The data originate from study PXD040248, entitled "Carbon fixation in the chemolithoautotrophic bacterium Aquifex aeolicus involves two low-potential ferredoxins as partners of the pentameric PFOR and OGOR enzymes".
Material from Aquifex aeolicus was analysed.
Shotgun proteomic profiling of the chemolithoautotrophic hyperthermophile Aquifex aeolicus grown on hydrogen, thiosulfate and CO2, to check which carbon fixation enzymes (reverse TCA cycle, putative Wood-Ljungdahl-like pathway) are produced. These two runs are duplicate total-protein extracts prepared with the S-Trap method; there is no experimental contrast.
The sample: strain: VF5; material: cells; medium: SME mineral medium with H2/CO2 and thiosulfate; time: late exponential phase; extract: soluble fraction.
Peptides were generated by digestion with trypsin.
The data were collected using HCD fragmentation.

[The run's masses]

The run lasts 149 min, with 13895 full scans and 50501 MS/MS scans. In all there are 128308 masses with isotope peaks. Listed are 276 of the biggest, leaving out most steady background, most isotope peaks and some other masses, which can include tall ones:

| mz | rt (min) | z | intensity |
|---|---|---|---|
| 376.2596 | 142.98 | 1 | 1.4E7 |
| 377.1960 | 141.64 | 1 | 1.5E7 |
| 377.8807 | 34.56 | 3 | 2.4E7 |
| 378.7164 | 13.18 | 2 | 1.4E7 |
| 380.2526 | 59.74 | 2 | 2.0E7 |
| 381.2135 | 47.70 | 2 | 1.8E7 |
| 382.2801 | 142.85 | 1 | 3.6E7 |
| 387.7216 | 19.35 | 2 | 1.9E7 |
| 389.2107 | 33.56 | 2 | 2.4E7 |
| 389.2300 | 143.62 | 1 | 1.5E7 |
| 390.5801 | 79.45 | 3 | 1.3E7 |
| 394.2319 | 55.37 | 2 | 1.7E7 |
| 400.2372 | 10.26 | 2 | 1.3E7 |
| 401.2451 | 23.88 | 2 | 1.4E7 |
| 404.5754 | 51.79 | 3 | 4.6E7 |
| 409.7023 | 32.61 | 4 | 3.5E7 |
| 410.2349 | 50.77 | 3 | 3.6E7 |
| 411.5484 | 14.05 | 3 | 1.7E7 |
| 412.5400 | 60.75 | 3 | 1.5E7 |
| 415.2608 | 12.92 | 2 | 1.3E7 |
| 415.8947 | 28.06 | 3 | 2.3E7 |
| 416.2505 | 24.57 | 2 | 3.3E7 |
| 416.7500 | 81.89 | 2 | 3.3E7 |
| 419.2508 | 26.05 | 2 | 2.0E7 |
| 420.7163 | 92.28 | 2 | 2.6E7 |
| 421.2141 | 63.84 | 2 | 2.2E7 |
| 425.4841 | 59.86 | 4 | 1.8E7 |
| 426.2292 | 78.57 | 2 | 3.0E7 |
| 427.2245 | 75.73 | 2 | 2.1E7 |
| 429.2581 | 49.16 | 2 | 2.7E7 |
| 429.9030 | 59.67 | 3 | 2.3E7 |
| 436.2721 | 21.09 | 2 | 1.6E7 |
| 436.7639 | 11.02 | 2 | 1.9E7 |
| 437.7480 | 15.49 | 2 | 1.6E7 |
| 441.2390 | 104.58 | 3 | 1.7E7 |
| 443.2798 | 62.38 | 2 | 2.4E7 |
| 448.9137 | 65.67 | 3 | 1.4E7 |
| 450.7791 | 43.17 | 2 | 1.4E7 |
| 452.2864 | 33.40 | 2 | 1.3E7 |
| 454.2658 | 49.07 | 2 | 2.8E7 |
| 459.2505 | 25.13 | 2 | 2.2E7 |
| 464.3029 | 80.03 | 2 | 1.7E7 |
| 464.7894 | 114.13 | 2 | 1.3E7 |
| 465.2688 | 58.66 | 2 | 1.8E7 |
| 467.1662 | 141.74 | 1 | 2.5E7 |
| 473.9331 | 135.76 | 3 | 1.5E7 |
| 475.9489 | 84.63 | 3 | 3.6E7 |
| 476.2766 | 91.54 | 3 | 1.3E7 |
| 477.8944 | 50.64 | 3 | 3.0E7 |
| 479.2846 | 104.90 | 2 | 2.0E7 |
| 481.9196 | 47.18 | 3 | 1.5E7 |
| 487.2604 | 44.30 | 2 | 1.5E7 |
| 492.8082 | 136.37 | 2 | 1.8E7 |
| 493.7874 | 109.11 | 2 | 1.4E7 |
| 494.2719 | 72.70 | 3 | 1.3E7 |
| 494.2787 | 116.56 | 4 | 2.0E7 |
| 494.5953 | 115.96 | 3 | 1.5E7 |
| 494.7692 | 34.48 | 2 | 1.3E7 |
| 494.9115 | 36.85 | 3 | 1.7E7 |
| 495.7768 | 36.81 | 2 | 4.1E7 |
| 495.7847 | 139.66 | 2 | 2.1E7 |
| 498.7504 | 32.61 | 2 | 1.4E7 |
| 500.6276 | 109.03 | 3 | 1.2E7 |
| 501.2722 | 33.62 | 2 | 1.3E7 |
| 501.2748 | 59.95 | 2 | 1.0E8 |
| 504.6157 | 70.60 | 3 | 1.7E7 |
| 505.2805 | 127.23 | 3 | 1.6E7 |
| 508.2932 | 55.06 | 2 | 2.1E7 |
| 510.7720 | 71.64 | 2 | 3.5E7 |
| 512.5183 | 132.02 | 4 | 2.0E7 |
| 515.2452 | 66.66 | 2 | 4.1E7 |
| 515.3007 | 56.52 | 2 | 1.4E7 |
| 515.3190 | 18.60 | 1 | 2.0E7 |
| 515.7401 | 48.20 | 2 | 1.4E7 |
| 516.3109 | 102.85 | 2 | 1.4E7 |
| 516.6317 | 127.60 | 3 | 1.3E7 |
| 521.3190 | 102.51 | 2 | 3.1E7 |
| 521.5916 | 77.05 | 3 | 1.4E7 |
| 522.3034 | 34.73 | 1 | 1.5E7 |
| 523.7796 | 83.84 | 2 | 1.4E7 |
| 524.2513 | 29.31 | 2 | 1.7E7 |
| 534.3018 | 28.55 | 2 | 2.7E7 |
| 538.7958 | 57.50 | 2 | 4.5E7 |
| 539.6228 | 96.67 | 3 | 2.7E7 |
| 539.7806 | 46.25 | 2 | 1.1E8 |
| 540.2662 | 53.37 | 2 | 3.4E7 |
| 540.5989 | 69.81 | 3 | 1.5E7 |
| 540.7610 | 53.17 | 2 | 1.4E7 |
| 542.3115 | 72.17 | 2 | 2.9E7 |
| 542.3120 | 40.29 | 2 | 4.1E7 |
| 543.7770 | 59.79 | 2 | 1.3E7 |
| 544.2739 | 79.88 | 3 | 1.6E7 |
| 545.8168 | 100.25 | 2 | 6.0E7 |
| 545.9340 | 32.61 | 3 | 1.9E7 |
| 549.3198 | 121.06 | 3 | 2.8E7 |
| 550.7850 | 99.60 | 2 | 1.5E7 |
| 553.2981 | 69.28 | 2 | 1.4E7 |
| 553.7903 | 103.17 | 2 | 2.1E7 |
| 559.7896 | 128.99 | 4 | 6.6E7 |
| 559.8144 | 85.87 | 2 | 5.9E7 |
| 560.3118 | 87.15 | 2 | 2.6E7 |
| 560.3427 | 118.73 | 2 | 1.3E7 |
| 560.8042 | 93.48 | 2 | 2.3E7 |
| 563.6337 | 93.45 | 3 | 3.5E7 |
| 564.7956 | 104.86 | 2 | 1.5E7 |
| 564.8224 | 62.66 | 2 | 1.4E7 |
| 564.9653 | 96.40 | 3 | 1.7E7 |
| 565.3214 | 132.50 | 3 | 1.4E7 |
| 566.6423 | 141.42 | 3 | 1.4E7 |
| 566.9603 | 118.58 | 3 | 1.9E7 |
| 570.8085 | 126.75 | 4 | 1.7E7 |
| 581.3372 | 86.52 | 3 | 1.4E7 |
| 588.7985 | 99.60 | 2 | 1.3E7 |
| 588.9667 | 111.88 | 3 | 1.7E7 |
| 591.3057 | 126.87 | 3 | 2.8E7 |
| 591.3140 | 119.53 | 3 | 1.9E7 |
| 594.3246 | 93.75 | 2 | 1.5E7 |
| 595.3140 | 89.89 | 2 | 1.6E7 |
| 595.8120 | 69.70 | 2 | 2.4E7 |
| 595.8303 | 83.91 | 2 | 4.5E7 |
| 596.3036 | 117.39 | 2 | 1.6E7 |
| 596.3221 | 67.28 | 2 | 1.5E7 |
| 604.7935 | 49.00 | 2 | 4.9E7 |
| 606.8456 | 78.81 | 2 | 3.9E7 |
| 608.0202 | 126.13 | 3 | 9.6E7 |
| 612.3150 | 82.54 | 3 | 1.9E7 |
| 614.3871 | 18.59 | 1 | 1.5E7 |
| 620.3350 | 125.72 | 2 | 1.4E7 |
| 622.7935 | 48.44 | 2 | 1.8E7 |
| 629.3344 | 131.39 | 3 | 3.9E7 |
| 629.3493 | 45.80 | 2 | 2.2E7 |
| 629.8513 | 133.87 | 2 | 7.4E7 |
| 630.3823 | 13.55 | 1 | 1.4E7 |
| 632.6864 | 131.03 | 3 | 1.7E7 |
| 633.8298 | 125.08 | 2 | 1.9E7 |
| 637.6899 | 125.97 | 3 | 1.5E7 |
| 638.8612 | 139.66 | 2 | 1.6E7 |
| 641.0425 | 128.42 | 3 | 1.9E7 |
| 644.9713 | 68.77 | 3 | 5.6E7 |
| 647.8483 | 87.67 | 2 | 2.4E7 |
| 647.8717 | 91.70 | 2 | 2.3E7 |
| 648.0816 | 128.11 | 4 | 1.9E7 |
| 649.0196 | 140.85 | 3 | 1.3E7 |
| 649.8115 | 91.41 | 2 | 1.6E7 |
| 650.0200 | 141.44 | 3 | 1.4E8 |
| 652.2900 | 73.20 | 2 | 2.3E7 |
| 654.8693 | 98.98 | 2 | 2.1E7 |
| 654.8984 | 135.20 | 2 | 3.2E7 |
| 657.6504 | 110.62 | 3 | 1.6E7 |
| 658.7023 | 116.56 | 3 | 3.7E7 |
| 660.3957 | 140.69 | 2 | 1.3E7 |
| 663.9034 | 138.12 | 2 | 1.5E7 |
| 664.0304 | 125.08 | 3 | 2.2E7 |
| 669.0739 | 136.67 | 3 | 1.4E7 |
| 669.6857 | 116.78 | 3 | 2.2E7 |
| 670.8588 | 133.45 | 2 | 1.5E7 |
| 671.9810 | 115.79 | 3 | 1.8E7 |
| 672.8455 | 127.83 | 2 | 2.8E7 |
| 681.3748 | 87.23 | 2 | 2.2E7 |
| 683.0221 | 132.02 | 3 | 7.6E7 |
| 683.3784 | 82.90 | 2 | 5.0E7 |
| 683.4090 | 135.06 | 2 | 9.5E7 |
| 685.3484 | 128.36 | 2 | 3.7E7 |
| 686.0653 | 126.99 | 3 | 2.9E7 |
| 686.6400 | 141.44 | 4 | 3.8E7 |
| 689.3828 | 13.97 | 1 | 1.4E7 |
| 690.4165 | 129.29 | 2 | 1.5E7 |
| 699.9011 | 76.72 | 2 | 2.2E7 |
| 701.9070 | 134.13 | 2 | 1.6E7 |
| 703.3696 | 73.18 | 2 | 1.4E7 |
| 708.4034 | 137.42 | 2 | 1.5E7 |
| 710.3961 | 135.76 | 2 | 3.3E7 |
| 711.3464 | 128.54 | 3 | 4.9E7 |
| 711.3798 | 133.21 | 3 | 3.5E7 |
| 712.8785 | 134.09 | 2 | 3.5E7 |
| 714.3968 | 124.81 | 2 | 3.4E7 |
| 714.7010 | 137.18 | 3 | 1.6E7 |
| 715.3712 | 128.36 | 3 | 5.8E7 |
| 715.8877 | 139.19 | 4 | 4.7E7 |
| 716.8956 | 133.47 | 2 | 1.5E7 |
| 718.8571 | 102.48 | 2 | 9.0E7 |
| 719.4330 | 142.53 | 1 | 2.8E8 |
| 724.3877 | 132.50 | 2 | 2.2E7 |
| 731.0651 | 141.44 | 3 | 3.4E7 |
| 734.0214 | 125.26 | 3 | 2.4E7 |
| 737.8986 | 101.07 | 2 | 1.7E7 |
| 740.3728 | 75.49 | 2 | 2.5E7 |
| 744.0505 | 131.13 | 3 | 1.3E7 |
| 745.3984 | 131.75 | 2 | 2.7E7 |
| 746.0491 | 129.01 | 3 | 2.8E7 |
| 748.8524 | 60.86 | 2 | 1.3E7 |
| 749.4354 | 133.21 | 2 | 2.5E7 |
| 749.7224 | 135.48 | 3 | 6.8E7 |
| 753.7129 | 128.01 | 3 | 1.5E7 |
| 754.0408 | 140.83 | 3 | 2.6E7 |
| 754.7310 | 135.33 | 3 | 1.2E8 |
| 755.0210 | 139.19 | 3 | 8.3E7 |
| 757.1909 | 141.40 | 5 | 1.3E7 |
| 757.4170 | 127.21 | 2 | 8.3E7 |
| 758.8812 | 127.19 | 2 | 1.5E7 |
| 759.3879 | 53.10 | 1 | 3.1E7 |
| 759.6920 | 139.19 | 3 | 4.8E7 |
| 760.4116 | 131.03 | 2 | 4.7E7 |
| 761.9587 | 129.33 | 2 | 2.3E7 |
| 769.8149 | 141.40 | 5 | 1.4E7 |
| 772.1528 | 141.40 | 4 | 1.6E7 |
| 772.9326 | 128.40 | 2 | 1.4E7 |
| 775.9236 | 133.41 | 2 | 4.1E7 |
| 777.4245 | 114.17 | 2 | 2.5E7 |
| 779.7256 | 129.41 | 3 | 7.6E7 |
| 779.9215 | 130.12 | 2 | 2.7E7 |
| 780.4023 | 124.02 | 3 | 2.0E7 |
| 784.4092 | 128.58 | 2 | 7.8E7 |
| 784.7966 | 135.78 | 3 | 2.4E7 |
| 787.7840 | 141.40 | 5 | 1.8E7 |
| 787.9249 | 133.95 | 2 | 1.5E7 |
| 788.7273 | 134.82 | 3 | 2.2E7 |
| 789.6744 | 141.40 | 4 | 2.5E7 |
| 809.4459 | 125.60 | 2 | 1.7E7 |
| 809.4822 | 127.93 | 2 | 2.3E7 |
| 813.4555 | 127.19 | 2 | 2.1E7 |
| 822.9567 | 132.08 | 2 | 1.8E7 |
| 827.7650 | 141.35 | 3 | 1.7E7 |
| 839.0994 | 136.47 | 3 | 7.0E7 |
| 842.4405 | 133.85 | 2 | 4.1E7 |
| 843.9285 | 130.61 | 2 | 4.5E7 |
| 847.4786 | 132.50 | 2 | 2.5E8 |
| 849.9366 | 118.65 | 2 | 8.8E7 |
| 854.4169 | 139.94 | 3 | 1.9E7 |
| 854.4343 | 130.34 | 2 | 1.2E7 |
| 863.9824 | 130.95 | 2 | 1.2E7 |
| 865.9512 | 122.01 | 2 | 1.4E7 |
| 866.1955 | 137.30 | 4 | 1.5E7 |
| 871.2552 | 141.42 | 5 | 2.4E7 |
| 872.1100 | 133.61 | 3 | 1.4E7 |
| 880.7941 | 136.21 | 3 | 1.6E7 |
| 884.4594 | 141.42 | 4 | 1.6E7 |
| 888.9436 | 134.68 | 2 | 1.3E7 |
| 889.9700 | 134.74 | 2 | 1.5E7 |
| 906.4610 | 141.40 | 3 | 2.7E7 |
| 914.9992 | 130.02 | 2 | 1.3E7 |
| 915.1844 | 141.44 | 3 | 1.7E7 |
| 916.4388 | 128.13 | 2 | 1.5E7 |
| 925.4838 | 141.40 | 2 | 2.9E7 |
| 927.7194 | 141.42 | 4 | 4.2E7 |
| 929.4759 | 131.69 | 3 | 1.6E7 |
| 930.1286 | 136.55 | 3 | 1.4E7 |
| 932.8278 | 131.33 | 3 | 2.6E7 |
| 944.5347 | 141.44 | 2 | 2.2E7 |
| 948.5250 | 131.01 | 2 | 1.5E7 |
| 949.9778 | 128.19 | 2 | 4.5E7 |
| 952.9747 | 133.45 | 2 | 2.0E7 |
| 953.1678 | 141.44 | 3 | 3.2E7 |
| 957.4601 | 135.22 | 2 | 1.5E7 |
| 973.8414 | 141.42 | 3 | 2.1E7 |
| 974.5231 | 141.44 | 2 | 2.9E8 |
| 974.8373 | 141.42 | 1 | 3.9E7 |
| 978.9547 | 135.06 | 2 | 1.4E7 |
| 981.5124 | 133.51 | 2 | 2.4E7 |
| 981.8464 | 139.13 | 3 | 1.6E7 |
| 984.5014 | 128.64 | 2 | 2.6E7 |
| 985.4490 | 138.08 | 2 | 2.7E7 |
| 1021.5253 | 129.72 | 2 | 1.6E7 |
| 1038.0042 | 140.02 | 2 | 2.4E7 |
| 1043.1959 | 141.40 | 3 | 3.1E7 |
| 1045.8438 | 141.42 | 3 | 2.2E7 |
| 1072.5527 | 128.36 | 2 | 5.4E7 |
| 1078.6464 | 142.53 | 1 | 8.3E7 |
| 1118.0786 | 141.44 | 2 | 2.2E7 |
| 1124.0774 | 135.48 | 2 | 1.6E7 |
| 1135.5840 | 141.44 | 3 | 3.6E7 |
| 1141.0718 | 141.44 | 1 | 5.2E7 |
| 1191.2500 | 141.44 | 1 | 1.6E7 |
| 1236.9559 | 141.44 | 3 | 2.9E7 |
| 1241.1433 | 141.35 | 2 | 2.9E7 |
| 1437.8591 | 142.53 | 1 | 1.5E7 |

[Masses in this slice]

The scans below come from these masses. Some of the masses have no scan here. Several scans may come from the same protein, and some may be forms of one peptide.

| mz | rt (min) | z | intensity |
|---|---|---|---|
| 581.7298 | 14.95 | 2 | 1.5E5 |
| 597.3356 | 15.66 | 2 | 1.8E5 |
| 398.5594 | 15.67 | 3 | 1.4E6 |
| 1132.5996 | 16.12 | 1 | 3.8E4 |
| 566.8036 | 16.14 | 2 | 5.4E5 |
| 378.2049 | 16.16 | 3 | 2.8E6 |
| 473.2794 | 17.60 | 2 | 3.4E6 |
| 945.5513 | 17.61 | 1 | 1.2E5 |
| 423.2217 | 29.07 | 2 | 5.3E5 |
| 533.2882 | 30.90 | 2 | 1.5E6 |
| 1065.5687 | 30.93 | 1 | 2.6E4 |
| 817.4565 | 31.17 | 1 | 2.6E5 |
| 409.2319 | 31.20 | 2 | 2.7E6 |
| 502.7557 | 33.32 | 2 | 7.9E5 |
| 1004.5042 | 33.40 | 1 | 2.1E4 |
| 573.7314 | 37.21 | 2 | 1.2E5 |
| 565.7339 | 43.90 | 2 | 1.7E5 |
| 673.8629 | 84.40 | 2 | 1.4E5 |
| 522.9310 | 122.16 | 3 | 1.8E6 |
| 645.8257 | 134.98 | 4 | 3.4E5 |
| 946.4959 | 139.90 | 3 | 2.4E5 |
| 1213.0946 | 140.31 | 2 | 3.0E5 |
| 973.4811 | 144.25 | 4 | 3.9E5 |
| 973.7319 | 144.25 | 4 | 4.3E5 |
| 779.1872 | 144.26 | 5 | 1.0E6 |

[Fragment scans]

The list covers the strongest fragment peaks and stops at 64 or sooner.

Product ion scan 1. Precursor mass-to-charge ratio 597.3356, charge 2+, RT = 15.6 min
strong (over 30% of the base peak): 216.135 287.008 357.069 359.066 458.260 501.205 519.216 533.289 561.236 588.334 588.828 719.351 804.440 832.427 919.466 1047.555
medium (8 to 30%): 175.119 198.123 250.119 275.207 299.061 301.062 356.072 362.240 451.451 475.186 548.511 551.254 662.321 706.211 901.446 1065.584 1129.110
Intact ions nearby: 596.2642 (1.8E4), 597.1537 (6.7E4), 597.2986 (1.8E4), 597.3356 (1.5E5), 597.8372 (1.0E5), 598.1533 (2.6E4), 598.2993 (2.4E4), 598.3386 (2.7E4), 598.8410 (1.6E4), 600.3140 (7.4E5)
Fragment matches:
y(2) +KK 275.207
y(3) +S 362.240
b(4) 533.289
b(5) +E 662.321
b(6) +G 719.351
b(7) +I 832.427
b(8) +S 919.466
b(9) +K 1047.555
b(8)-H2O 901.446
a(2) 250.119
a(7) 804.440
precursor-H2O^2+ 588.334
precursor-NH3^2+ 588.828
internal SK-H2O 198.123
internal SK 216.135
Peptide: NYRVEGISKK - 99%

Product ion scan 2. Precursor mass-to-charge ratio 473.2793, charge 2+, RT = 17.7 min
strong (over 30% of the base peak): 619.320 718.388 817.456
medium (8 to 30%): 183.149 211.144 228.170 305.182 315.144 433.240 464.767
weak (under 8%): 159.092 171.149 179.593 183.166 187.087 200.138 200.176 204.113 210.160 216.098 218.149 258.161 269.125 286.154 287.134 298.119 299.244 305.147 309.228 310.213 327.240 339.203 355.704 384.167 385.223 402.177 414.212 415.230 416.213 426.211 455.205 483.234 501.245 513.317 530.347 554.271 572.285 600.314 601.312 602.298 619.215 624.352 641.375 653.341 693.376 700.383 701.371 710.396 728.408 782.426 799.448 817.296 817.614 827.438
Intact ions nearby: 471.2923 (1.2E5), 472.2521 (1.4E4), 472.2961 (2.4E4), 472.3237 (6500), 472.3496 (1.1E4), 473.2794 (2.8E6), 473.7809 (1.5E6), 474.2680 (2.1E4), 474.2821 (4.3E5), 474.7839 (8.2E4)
Fragment matches:
y(2) +AK 218.149
y(3) +S 305.182
y(4) +Q 433.240
y(5) +W 619.320
y(6) +V 718.388
y(7) +V 817.456
b(2) +KV 228.170
b(3) +V 327.240
b(4) +W 513.317
b(5) +Q 641.375
b(6) +S 728.408
b(7) +A 799.448
y(2)-H2O 200.138
y(4)-H2O 415.230
y(4)-NH3 416.213
y(5)-H2O 601.312
y(5)-NH3 602.298
y(6)-H2O 700.383
b(2)-H2O 210.160
b(2)-NH3 211.144
b(3)-H2O 309.228
b(3)-NH3 310.213
b(5)-NH3 624.352
b(6)-H2O 710.396
b(6)-H2O^2+ 355.704
b(7)-NH3 782.426
a(2) 200.176
a(3) 299.244
precursor-NH3^2+ 464.767
internal QS 216.098
internal VW-CO 258.161
internal QSA-H2O 269.125
internal VW 286.154
internal QSA 287.134
internal WQ 315.144
internal WQS-H2O 384.167
internal VVW 385.223
internal WQS 402.177
internal VWQ 414.212
internal VWQS 501.245
imm W 159.092
Peptide: KVVWQSAK - 99%

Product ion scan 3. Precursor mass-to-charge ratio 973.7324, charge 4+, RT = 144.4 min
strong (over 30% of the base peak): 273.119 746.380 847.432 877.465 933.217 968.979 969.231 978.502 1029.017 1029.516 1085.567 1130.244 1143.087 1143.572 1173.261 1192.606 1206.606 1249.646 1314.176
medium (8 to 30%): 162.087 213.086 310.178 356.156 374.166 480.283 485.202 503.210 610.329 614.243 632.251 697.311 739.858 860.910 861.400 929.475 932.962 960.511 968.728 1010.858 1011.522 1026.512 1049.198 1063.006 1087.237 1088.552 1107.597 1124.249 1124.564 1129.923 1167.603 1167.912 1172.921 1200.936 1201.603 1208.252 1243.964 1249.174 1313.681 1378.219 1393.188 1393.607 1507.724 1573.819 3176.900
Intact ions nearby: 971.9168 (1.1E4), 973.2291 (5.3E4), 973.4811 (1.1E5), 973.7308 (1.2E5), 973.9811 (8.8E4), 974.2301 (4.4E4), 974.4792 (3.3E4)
Fragment matches:
y(2) +YK 310.178
y(4) +GI 480.283
y(6) +HE 746.380
y(7) +T 847.432
y(8) +I 960.511
y(9) +F 1107.597
y(14)^2+ 877.465
y(16)^2+ +SD 978.502
y(17)^2+ +T 1029.017
y(18)^2+ +I 1085.567
y(19)^2+ +D 1143.087
y(20)^2+ +V 1192.606
y(21)^2+ +I 1249.174
y(22)^2+ +E 1313.681
y(25)^3+ +FEK 1010.858
y(26)^3+ +D 1049.198
y(28)^3+ +EI 1129.923
y(29)^3+ +E 1172.921
y(30)^3+ +T 1206.606
b(3) +SGQ 273.119
b(4) +T 374.166
b(5) +E 503.210
b(6) +E 632.251
b(12) 1393.607
b(12)^2+ 697.311
b(15)^2+ +IVD 860.910
b(4)-H2O 356.156
b(5)-H2O 485.202
b(6)-H2O 614.243
precursor-H2O^4+ 968.728
precursor-NH3^4+ 968.979
precursor-NH3^4+ isotope 969.231
y(17)^2+ isotope 1029.516
y(29)^3+ isotope 1173.261
y(22)^2+ isotope 1314.176
Peptide: SGQTEEIDFEKEIVDITSDLRDVYFITHEGIYK picked at isotope +2 - 99%

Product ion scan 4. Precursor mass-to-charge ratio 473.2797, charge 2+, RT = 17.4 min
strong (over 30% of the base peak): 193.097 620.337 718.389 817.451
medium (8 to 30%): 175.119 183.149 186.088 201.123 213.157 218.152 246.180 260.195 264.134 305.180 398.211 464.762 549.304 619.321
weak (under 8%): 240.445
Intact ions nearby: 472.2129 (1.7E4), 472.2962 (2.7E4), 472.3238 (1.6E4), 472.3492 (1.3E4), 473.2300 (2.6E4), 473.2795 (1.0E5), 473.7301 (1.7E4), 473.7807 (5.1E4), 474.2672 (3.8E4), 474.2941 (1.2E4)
Same precursor as scan 2 and at about the same time. Shared peaks include scan 2's y(2), y(3), y(5), y(6) and y(7).
Fragment matches:
y(2) +AK 218.152
y(3) +S 305.180
y(5) +WQ 619.321
y(6) +V 718.389
y(7) +V 817.451
y(2)-NH3 201.123
precursor-NH3^2+ 464.762
Peptide: KVVWQSAK - 99%

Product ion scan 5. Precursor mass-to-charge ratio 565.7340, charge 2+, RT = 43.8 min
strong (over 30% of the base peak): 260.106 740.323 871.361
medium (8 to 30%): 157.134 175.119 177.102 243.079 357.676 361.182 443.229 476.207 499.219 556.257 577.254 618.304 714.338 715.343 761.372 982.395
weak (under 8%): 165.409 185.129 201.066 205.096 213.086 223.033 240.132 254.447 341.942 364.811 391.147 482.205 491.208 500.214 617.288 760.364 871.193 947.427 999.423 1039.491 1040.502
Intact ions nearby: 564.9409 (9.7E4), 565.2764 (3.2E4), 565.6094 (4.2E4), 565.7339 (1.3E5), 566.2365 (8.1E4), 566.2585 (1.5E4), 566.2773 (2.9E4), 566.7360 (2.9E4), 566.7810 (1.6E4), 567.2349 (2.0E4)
Fragment matches:
y(1) +R 175.119
y(3) +GE 361.182
y(4) +D 476.207
y(5) +T 577.254
y(6) +Y 740.323
y(7) +M 871.361
y(8) +Q 999.423
y(8)^2+ 500.214
b(2) +MQ 260.106
b(3) +M 391.147
y(8)-NH3 982.395
y(8)-H2O^2+ 491.208
b(2)-NH3 243.079
Peptide: MQMYTDGER - 99%

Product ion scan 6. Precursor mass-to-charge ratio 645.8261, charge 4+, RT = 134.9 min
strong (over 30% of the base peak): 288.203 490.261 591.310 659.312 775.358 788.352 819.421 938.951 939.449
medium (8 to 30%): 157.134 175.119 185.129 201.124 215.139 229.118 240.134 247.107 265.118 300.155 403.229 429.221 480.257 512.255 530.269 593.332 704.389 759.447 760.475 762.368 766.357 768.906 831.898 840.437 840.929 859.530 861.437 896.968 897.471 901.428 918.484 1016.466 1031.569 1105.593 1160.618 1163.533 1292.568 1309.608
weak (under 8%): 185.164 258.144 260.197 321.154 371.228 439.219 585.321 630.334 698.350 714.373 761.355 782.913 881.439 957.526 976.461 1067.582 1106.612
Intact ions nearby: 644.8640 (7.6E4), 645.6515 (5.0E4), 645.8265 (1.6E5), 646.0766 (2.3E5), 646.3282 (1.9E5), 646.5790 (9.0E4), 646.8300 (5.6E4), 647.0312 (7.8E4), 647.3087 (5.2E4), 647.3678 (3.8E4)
Fragment matches:
y(1) +R 175.119
y(2) +L 288.203
y(3) +D 403.229
y(4) +S 490.261
y(5) +T 591.310
y(6) +I 704.389
y(7) +D 819.421
y(8) +V 918.484
y(9) +I 1031.569
y(10) +E 1160.618
y(13)^2+ +FEK 782.913
y(14)^2+ +D 840.437
y(15)^2+ +I 896.968
b(4) 429.221
b(5) +T 530.269
b(6) +E 659.312
b(7) +E 788.352
b(8) +I 901.428
b(9) +D 1016.466
b(10) +F 1163.533
b(11) +E 1292.568
b(13)^2+ +KE 775.358
b(14)^2+ +I 831.898
b(15)^2+ +V 881.439
b(16)^2+ +D 938.951
b(5)-H2O 512.255
b(6)-H2O^2+ 321.154
b(13)-H2O^2+ 766.357
internal ID-CO 201.124
internal IT 215.139
internal ID 229.118
internal EK-H2O 240.134
internal EK 258.144
internal KEI 371.228
y(15)^2+ isotope 897.471
b(16)^2+ isotope 939.449
Peptide: RSGQTEEIDFEKEIVDITSDLR - 99%

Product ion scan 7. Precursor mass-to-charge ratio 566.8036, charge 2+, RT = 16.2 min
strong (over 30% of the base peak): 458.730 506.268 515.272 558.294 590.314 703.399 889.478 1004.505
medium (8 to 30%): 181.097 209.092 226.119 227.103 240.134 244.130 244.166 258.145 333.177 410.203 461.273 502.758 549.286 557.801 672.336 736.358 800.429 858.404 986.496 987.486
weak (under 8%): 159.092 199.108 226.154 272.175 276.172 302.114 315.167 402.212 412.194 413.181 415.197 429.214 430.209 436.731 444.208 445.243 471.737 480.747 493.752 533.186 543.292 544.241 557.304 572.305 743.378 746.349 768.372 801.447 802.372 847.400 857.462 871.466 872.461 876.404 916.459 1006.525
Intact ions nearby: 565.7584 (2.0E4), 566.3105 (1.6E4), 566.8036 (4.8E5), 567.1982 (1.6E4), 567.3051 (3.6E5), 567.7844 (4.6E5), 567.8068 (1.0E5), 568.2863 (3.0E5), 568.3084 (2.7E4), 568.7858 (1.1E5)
Fragment matches:
y(3) +GEK 333.177
y(4) +K 461.273
y(5) +E 590.314
y(6) +I 703.399
y(7) +W 889.478
y(7)^2+ 445.243
y(8) +D 1004.505
y(8)^2+ 502.758
b(2) +KD 244.130
b(3) +W 430.209
b(4) +I 543.292
b(5) +E 672.336
b(6) +K 800.429
b(8) +GE 986.496
b(8)^2+ 493.752
y(2)-H2O 258.145
y(3)-H2O 315.167
y(5)-H2O 572.305
y(7)-H2O 871.466
y(7)-NH3^2+ 436.731
y(8)-NH3 987.486
b(2)-H2O 226.119
b(2)-NH3 227.103
b(3)-H2O 412.194
b(3)-NH3 413.181
a(3) 402.212
precursor-H2O^2+ 557.801
precursor-NH3^2+ 558.294
internal DW 302.114
internal DWI 415.197
internal WIE 429.214
internal EKGE 444.208
internal DWIE 544.241
imm W 159.092
Peptide: KDWIEKGEK - 99%

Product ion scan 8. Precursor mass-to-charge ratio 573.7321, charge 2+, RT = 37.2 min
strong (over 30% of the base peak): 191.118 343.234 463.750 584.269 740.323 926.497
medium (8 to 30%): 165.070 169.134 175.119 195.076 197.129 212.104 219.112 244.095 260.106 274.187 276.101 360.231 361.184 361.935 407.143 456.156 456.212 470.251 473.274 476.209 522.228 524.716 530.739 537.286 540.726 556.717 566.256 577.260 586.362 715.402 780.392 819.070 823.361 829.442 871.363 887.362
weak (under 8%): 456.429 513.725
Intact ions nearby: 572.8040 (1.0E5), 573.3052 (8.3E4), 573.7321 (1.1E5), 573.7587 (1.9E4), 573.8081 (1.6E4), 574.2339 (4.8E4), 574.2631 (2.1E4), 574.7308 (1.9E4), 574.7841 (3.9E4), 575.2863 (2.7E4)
Against scan 5, the neutral mass is about 16.00 Da heavier. Shared peaks include scan 5's y(1), y(3), y(4), y(5), y(6) and y(7). Moved by the same mass: that scan's b(2) to 276.101, b(3) to 407.143.
Fragment matches:
y(1) +R 175.119
y(3) +GE 361.184
y(4) +D 476.209
y(5) +T 577.260
y(6) +Y 740.323
y(7) +M 871.363
b(2) +M[Oxidation]Q 276.101
b(3) +M 407.143
b(2)-CH4SO 212.104
Peptide: M[Oxidation]QMYTDGER - 65% / MQM[Oxidation]YTDGER - 35%
Probably mixed in: AFPNEKDPVK [z=2] - b(2) 219.112, y(3) 343.234, y(6) 715.402, y(7) 829.442, y(8) 926.497

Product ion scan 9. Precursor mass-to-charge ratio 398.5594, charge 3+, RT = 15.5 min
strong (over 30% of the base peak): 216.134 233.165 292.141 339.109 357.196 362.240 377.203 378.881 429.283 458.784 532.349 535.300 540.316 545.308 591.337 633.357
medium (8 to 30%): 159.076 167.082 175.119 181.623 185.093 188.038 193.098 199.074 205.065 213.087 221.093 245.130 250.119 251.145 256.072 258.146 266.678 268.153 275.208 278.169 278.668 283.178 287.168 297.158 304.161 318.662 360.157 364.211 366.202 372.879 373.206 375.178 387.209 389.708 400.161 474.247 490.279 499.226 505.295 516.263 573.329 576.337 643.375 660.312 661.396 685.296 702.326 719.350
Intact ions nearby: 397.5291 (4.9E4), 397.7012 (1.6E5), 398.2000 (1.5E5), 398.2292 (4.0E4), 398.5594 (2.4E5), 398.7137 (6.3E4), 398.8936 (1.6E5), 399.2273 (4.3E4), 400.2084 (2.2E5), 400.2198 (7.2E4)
The same neutral mass as scan 1, in a different charge state and at about the same time. Recurring here: that scan's b(6), y(2) and y(3).
Fragment matches:
y(2) +KK 275.208
y(3) +S 362.240
y(3)^2+ 181.623
y(5) +GI 532.349
y(5)^2+ 266.678
y(6) +E 661.396
y(8)^2+ +RV 458.784
y(9)^2+ +Y 540.316
b(6) 719.350
y(6)-H2O 643.375
b(4)-NH3 516.263
b(6)-NH3 702.326
a(2) 250.119
internal GIS 258.146
Peptide: NYRVEGISKK - 99%

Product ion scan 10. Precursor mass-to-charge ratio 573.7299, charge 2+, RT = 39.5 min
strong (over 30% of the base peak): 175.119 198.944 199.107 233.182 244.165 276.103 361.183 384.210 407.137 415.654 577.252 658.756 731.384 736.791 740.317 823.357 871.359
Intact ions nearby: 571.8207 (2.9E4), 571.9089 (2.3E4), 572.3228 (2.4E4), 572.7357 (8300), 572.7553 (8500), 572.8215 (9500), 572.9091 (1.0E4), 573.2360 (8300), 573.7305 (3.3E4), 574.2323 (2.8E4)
Against scan 5, this peptide measures about 15.99 Da heavier. Recurring here: scan 5's y(1), y(3), y(5), y(6) and y(7). Shifted by that mass: that scan's b(2) to 276.103, b(3) to 407.137.
Fragment matches:
y(1) +R 175.119
y(3) +GE 361.183
y(5) +TD 577.252
y(6) +Y 740.317
y(7) +M 871.359
b(2) +M[Oxidation]Q 276.103
b(3) +M 407.137
Peptide: M[Oxidation]QMYTDGER - 99%

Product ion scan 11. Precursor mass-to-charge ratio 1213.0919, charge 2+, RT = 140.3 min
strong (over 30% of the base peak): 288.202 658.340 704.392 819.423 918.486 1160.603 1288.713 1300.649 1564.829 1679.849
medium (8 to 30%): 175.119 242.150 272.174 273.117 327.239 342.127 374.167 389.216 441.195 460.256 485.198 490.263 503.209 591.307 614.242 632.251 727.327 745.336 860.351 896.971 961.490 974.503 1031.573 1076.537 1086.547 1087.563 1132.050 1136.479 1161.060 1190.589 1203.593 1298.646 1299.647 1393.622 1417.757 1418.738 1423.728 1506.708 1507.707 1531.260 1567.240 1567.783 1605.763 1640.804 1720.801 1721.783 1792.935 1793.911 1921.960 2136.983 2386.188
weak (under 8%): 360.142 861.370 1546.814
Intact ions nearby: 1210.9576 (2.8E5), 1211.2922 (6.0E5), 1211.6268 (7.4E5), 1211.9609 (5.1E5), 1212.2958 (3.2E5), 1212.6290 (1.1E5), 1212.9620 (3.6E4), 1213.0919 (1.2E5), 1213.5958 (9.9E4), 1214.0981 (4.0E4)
Fragment matches:
y(1) +R 175.119
y(2) +L 288.202
y(4) +SD 490.263
y(5) +T 591.307
y(6) +I 704.392
y(7) +D 819.423
y(8) +V 918.486
y(9) +I 1031.573
y(10) +E 1160.603
y(11) +K 1288.713
y(12) +E 1417.757
y(13) +F 1564.829
y(14) +D 1679.849
y(15) +I 1792.935
y(15)^2+ 896.971
y(16) +E 1921.960
y(16)^2+ 961.490
y(18)^2+ +TE 1076.537
b(3) +SGQ 273.117
b(4) +T 374.167
b(5) +E 503.209
b(6) +E 632.251
b(7) +I 745.336
b(8) +D 860.351
b(10) +FE 1136.479
b(12) +KE 1393.622
b(13) +I 1506.708
b(14) +V 1605.763
b(15) +D 1720.801
b(19) 2136.983
y(13)-H2O 1546.814
y(19)-NH3^2+ 1132.050
b(5)-H2O 485.198
b(6)-H2O 614.242
b(7)-H2O 727.327
precursor-H2O^2+ 1203.593
internal TEE-H2O 342.127
internal TEE 360.142
b(13) isotope 1507.707
Peptide: SGQTEEIDFEKEIVDITSDLR picked at isotope +1 - 99%

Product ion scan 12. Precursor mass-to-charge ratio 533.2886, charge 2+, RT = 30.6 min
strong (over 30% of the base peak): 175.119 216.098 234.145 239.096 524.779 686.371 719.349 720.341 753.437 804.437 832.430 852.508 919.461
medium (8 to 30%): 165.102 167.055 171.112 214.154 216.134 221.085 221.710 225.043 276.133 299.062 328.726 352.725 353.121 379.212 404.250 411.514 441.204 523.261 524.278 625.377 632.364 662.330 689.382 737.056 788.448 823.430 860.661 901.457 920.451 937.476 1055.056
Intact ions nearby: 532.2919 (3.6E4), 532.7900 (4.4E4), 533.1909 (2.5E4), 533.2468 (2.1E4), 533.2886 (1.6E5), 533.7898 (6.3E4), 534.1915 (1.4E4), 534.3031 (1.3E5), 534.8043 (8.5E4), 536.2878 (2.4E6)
Compared with scan 9, this peptide measures about 128.09 Da lighter. Shared peaks include that scan's b(6). Shifted by that mass: that scan's y(3) to 234.145 (y(2) here), y(5) to 404.250 (y(4) here).
Fragment matches:
y(2) +SK 234.145
y(4) +GI 404.250
y(6) +VE 632.364
b(5) 662.330
b(6) +G 719.349
b(7) +I 832.430
b(8) +S 919.461
y(2)-H2O 216.134
b(8)-H2O 901.457
a(7) 804.437
precursor-H2O^2+ 524.278
precursor-NH3^2+ 524.779
Peptide: NYRVEGISK - 99%

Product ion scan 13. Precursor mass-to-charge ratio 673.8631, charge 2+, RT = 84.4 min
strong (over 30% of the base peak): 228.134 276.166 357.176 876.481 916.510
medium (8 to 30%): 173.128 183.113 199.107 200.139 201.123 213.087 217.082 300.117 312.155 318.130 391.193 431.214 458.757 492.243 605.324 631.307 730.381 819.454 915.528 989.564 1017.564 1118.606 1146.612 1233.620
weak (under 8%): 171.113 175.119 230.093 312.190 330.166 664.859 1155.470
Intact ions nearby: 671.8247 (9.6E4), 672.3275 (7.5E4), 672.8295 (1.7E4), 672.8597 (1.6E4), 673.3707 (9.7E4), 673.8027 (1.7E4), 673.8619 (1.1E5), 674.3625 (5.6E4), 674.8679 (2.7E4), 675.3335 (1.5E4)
Fragment matches:
y(1) +R 175.119
y(2) +T 276.166
y(3) +N[Deamidated] 391.193
y(4) +T 492.243
y(5) +L 605.324
y(7) +TL 819.454
y(8) +P 916.510
y(8)^2+ 458.757
y(9) +T 1017.564
y(11) +SE 1233.620
b(2) +LS 201.123
b(3) +E 330.166
b(4) +T 431.214
b(2)-H2O 183.113
b(3)-H2O 312.155
a(2) 173.128
precursor-H2O^2+ 664.859
internal TP-CO 171.113
internal TP 199.107
internal SE 217.082
internal SET-H2O 300.117
internal PTL 312.190
internal SET 318.130
Peptide: LSETPTLLTN[Deamidated]TR - 99%

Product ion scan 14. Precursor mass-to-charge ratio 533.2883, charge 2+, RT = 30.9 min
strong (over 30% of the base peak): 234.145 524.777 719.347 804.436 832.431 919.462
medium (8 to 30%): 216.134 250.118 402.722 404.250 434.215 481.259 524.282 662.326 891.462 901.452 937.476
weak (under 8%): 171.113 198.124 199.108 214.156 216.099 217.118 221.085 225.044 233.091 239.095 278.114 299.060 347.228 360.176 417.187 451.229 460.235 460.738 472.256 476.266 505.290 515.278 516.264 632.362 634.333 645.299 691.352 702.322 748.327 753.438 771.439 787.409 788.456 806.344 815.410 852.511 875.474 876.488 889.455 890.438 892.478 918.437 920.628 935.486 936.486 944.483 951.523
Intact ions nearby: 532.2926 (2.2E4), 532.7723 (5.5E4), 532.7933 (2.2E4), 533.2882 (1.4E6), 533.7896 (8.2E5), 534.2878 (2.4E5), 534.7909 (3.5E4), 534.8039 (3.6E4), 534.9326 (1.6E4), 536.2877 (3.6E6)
Same precursor as scan 12 and at about the same time. Recurring here: that scan's b(5), b(6), b(7), b(8), y(2), y(4) and y(6).
Fragment matches:
y(2) +SK 234.145
y(3) +I 347.228
y(4) +G 404.250
y(6) +VE 632.362
y(7) +R 788.456
y(8) +Y 951.523
y(8)^2+ 476.266
b(2) +NY 278.114
b(3) +R 434.215
b(5) +VE 662.326
b(6) +G 719.347
b(6)^2+ 360.176
b(7) +I 832.431
b(8) +S 919.462
b(8)^2+ 460.235
y(2)-H2O 216.134
y(2)-NH3 217.118
y(7)-NH3 771.439
b(3)-NH3 417.187
b(5)-NH3 645.299
b(6)-NH3 702.322
b(7)-NH3 815.410
b(8)-H2O 901.452
b(8)-H2O^2+ 451.229
a(2) 250.118
a(5) 634.333
a(6) 691.352
a(7) 804.436
a(8) 891.462
precursor-H2O^2+ 524.282
precursor-NH3^2+ 524.777
internal GI 171.113
b(8)^2+ isotope 460.738
Peptide: NYRVEGISK - 99%

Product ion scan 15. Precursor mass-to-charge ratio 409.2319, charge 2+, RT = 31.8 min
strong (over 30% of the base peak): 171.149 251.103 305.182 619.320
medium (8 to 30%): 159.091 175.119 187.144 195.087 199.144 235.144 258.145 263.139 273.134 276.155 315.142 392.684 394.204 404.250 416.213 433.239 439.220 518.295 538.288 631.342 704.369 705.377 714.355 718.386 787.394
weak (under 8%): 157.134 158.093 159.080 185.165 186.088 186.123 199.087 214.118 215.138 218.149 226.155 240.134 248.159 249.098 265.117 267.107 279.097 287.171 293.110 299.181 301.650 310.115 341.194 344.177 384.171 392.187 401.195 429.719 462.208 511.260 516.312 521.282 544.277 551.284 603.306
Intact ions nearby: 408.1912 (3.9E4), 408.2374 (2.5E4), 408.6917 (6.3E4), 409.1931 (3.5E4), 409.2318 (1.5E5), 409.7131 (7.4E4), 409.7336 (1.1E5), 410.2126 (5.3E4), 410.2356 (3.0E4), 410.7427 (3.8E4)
Relative to scan 2, this peptide measures about 128.09 Da lighter. Recurring here: that scan's y(2), y(3), y(4), y(5) and y(6). Shifted by that mass: that scan's b(3) to 199.144 (b(2) here).
Fragment matches:
y(2) +AK 218.149
y(3) +S 305.182
y(4) +Q 433.239
y(5) +W 619.320
y(6) +V 718.386
b(2) +VV 199.144
y(3)-H2O 287.171
y(4)-NH3 416.213
y(5)-NH3^2+ 301.650
a(2) 171.149
imm W 159.091
Peptide: VVWQSAK - 98%

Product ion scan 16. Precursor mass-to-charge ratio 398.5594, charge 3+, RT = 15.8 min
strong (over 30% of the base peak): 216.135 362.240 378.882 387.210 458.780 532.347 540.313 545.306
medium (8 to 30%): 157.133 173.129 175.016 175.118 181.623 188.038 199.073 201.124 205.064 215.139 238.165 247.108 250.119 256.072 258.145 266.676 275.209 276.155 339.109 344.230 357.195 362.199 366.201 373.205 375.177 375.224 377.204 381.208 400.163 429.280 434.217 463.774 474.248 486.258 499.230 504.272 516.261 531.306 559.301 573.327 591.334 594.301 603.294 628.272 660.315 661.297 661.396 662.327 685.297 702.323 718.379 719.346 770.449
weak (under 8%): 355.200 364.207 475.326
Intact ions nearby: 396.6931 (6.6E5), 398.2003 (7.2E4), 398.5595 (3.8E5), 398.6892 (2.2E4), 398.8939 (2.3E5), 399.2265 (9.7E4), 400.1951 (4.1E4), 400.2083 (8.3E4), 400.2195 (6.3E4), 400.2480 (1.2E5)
Same precursor as scan 9 and at about the same time. Recurring here: scan 9's y(2), y(3), y(3)^2+, y(5), y(5)^2+, y(6), y(8)^2+ and y(9)^2+.
Fragment matches:
y(2) +KK 275.209
y(3) +S 362.240
y(3)^2+ 181.623
y(4) +I 475.326
y(4)^2+ 238.165
y(5) +G 532.347
y(5)^2+ 266.676
y(6) +E 661.396
y(8)^2+ +RV 458.780
y(9)^2+ +Y 540.313
b(3) +NYR 434.217
b(5) +VE 662.327
b(6) +G 719.346
y(3)-H2O 344.230
y(9)-H2O^2+ 531.306
b(4)-NH3 516.261
b(6)-NH3 702.323
a(2) 250.119
internal GIS 258.145
Peptide: NYRVEGISKK - 99%

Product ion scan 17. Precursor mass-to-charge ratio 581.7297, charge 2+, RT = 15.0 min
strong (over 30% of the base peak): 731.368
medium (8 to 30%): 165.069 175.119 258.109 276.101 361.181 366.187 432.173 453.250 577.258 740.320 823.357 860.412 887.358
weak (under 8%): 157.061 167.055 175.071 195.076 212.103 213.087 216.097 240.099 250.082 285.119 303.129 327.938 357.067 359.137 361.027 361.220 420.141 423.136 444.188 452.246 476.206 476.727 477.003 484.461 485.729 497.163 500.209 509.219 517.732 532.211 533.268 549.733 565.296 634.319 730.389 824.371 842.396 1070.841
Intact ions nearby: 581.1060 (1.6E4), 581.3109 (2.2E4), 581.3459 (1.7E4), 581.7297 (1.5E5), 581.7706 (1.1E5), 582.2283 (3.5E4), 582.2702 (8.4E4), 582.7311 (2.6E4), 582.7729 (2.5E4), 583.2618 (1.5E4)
Against scan 10, the neutral mass is about 16.00 Da heavier. Shared peaks include scan 10's b(2), y(1), y(3), y(5) and y(6). Shifted by that mass: scan 10's b(3) to 423.136, y(7) to 887.358.
Fragment matches:
y(1) +R 175.119
y(3) +GE 361.181
y(4) +D 476.206
y(5) +T 577.258
y(6) +Y 740.320
y(7) +M[Oxidation] 887.358
b(2) +M[Oxidation]Q 276.101
b(3) +M[Oxidation] 423.136
y(7)-CH4SO 823.357
b(2)-CH4SO 212.103
b(3)-CH4SO 359.137
precursor-CH4SO^2+ 549.733
Peptide: M[Oxidation]QM[Oxidation]YTDGER - 99%

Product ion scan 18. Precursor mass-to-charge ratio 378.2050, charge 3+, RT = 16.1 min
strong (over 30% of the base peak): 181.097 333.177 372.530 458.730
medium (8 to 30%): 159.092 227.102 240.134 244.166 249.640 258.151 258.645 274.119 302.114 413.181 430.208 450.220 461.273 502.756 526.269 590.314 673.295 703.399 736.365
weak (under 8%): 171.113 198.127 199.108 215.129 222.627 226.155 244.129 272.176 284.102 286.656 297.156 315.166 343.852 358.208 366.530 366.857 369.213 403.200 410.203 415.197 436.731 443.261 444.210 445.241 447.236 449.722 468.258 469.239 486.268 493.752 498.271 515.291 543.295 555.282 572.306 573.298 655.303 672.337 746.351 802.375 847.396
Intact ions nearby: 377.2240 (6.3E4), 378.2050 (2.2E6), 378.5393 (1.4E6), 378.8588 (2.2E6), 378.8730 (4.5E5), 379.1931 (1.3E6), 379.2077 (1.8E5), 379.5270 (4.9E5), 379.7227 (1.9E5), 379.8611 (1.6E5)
Same neutral mass as scan 7, at another charge and at about the same time. Recurring here: scan 7's b(5), b(8)^2+, y(3), y(4), y(5), y(6), y(7)^2+ and y(8)^2+.
Fragment matches:
y(3) +GEK 333.177
y(4) +K 461.273
y(5) +E 590.314
y(6) +I 703.399
y(7)^2+ +W 445.241
y(8)^2+ +D 502.756
b(2) +KD 244.129
b(3) +W 430.208
b(4) +I 543.295
b(5) +E 672.337
b(8)^2+ +KGE 493.752
y(3)-H2O 315.166
y(4)-H2O 443.261
y(4)-NH3^2+ 222.627
y(5)-H2O 572.306
y(5)-H2O^2+ 286.656
y(7)-NH3^2+ 436.731
b(2)-NH3 227.102
b(3)-NH3 413.181
b(4)-NH3 526.269
b(5)-NH3 655.303
precursor-NH3^3+ 372.530
internal DW-CO 274.119
internal DW 302.114
internal DWI 415.197
internal EKGE 444.210
imm W 159.092
Peptide: KDWIEKGEK - 99%

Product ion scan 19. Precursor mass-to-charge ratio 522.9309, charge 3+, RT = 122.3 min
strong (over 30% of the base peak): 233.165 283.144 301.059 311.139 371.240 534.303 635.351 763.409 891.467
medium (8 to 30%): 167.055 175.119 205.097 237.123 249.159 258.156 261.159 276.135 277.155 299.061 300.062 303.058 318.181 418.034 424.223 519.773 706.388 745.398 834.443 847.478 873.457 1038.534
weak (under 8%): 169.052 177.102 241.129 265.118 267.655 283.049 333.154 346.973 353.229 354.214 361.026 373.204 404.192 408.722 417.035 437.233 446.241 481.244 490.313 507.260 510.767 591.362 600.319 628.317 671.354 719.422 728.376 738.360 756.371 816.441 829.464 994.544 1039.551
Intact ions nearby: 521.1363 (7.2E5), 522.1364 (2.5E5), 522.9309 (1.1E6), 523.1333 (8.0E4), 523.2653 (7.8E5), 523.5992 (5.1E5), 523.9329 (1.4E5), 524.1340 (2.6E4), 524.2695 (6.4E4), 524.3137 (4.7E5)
Fragment matches:
y(1) +R 175.119
b(2) +FY 311.139
b(3) +L 424.223
b(5) +FG 628.317
b(7) +AG 756.371
b(7)-H2O 738.360
a(2) 283.144
a(5) 600.319
a(7) 728.376
Peptide: FYLFGAGATYLM[Carbamidomethyl]R - 50% / [Carbamidomethyl]-FYLFGAGATYLMR - 15%

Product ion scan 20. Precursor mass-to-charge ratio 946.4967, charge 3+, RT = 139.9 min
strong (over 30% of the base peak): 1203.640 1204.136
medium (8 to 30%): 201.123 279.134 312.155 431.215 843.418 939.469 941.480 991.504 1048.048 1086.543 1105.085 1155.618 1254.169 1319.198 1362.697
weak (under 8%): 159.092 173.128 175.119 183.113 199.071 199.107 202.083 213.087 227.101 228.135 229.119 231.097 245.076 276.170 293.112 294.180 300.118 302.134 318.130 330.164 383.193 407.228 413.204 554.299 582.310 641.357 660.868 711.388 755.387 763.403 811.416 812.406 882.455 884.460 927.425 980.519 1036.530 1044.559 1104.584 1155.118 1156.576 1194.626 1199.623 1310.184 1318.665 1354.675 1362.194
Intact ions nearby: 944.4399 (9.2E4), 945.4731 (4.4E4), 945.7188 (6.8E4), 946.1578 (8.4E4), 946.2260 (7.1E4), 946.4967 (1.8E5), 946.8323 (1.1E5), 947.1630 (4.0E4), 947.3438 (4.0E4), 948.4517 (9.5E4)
Fragment matches:
y(1) +R 175.119
y(4) +YLM 582.310
y(7) +GAT 811.416
y(8) +A 882.455
y(9) +G 939.469
y(10) +F 1086.543
y(11) +L 1199.623
y(12) +Y 1362.697
y(13)^2+ +F 755.387
y(17)^2+ 991.504
y(18)^2+ +L 1048.048
y(19)^2+ +L 1104.584
y(20)^2+ +T 1155.118
y(21)^2+ +P 1203.640
y(22)^2+ +T 1254.169
y(23)^2+ +E 1318.665
y(24)^2+ +S 1362.194
b(2) +LS 201.123
b(3) +E 330.164
b(4) +T 431.215
y(21)-H2O^2+ 1194.626
y(23)-NH3^2+ 1310.184
b(2)-H2O 183.113
b(3)-H2O 312.155
b(4)-H2O 413.204
a(2) 173.128
internal TP 199.107
internal ET-H2O 213.087
internal ET 231.097
internal SET-H2O 300.118
internal SET 318.130
y(19)^2+ isotope 1105.085
y(20)^2+ isotope 1155.618
y(21)^2+ isotope 1204.136
Peptide: LSETPTLLTNTRFYLFGAGATYLMR picked at isotope +1 - 99%

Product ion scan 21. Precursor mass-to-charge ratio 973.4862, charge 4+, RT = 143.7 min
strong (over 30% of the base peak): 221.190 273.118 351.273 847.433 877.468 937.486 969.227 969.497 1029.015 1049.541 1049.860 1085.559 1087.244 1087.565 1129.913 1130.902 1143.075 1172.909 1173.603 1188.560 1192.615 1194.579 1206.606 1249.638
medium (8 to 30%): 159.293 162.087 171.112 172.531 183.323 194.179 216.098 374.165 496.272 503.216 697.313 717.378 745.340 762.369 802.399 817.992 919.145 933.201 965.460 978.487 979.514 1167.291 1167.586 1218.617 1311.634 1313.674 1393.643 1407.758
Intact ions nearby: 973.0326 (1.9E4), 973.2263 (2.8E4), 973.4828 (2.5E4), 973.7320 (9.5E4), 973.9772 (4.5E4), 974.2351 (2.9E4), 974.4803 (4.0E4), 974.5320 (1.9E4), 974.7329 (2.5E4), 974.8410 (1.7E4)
Fragment matches:
y(7) 847.433
y(14)^2+ 877.468
y(16)^2+ +SD 978.487
y(17)^2+ +T 1029.015
y(18)^2+ +I 1085.559
y(19)^2+ +D 1143.075
y(20)^2+ +V 1192.615
y(22)^2+ +EI 1313.674
y(28)^3+ 1129.913
y(29)^3+ +E 1172.909
y(30)^3+ +T 1206.606
b(3) +SGQ 273.118
b(4) +T 374.165
b(5) +E 503.216
b(7) +EI 745.340
b(12)^2+ 697.313
y(16)-H2O^2+ 969.497
b(21)-H2O^2+ 1194.579
internal GI 171.112
Peptide: SGQTEEIDFEKEIVDITSDLRDVYFITHEGIYK picked at isotope +1 - 90%

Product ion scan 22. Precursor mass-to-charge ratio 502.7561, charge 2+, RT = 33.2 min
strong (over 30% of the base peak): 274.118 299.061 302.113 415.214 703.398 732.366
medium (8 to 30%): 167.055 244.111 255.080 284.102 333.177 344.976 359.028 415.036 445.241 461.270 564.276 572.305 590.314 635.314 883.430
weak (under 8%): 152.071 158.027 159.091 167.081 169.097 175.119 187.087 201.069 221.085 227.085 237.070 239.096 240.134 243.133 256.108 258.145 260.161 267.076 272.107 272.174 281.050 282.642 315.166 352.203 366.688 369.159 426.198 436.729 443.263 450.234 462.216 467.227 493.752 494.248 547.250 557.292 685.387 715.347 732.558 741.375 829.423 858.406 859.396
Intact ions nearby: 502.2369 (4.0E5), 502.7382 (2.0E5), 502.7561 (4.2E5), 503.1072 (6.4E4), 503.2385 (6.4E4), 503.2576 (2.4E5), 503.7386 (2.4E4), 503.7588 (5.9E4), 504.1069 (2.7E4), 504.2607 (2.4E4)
Relative to scan 7, the neutral mass is about 128.09 Da lighter. The peaks in common include scan 7's y(3), y(4), y(5), y(6) and y(7)^2+. Shifted by that mass: that scan's b(3) to 302.113 (b(2) here), b(8) to 858.406 (b(7) here).
Fragment matches:
y(3) +GEK 333.177
y(4) +K 461.270
y(5) +E 590.314
y(6) +I 703.398
y(6)^2+ 352.203
y(7)^2+ +W 445.241
b(2) +DW 302.113
b(7) 858.406
y(2)-H2O 258.145
y(3)-H2O 315.166
y(4)-H2O 443.263
y(5)-H2O 572.305
y(6)-H2O 685.387
y(7)-NH3^2+ 436.729
b(2)-H2O 284.102
a(2) 274.118
precursor-H2O^2+ 493.752
imm W 159.091
Peptide: DWIEKGEK - 99%

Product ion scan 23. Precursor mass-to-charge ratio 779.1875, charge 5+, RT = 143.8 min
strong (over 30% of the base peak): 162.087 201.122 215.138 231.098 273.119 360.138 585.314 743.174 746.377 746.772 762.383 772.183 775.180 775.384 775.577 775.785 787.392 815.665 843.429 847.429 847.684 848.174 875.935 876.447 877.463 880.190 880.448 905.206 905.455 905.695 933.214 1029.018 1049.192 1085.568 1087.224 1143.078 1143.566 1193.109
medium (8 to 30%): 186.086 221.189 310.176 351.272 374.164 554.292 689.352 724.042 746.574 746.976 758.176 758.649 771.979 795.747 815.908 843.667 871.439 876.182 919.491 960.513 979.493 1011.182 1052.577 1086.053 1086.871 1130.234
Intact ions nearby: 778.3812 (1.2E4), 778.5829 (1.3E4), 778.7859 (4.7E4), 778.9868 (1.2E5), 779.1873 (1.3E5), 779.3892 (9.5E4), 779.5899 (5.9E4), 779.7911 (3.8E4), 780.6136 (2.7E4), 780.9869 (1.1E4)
Fragment matches:
y(2) +YK 310.176
y(6) 746.377
y(7) +T 847.429
y(8) +I 960.513
y(9)^2+ +F 554.292
y(14)^2+ 877.463
y(14)^3+ 585.314
y(17)^2+ +TSD 1029.018
y(18)^2+ +I 1085.568
y(18)^3+ 724.042
y(19)^2+ +D 1143.078
y(19)^3+ 762.383
y(26)^3+ 1049.192
b(3) +SGQ 273.119
b(4) +T 374.164
precursor-H2O^5+ 775.180
precursor-NH3^5+ 775.384
internal TEE 360.138
Peptide: SGQTEEIDFEKEIVDITSDLRDVYFITHEGIYK picked at isotope +2 - 90%

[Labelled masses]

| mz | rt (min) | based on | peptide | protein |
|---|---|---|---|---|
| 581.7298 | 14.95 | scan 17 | M[Oxidation]QM[Oxidation]YTDGER | aq_545 |
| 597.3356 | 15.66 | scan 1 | NYRVEGISKK | aq_545 |
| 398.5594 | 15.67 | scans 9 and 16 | NYRVEGISKK | aq_545 |
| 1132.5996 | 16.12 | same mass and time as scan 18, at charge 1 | KDWIEKGEK | aq_545 |
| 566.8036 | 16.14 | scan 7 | KDWIEKGEK | aq_545 |
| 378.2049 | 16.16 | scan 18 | KDWIEKGEK | aq_545 |
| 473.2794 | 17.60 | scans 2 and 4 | KVVWQSAK | aq_545 |
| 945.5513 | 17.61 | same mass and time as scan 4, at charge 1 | KVVWQSAK | aq_545 |
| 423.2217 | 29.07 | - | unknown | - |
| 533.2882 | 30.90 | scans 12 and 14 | NYRVEGISK | aq_545 |
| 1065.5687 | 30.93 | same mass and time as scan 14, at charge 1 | NYRVEGISK | aq_545 |
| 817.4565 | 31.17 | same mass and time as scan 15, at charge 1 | VVWQSAK | aq_545 |
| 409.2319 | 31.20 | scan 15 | VVWQSAK | aq_545 |
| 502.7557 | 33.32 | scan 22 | DWIEKGEK | aq_545 |
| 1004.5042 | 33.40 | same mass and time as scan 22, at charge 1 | DWIEKGEK | aq_545 |
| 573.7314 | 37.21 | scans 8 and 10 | M[Oxidation]QMYTDGER | aq_545 |
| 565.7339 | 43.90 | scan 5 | MQMYTDGER | aq_545 |
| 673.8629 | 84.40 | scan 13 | LSETPTLLTN[Deamidated]TR | aq_545 |
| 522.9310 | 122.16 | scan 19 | FYLFGAGATYLM[Carbamidomethyl]R (uncertain) | aq_545, if the peptide is right |
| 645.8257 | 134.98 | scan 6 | RSGQTEEIDFEKEIVDITSDLR | aq_545 |
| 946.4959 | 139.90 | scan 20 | LSETPTLLTNTRFYLFGAGATYLMR picked at isotope +1 | aq_545 |
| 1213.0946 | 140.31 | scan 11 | SGQTEEIDFEKEIVDITSDLR picked at isotope +1 | aq_545 |
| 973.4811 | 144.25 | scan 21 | SGQTEEIDFEKEIVDITSDLRDVYFITHEGIYK picked at isotope +1 | aq_545 |
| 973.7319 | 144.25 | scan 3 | SGQTEEIDFEKEIVDITSDLRDVYFITHEGIYK picked at isotope +2 | aq_545 |
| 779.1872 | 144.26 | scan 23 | SGQTEEIDFEKEIVDITSDLRDVYFITHEGIYK picked at isotope +2 | aq_545 |

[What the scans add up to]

- Scans 1, 2, 3, 4, 5, 6, 7, 8, 9, 10, 11, 12, 13, 14, 15, 16, 17, 18, 20, 21, 22 and 23: 12 peptides of Uncharacterized protein aq_545 (aq_545, O66822). These scans cover residues 1-9, 15-65 and 69-102 of its 399 residues. Scan 19 may belong here too.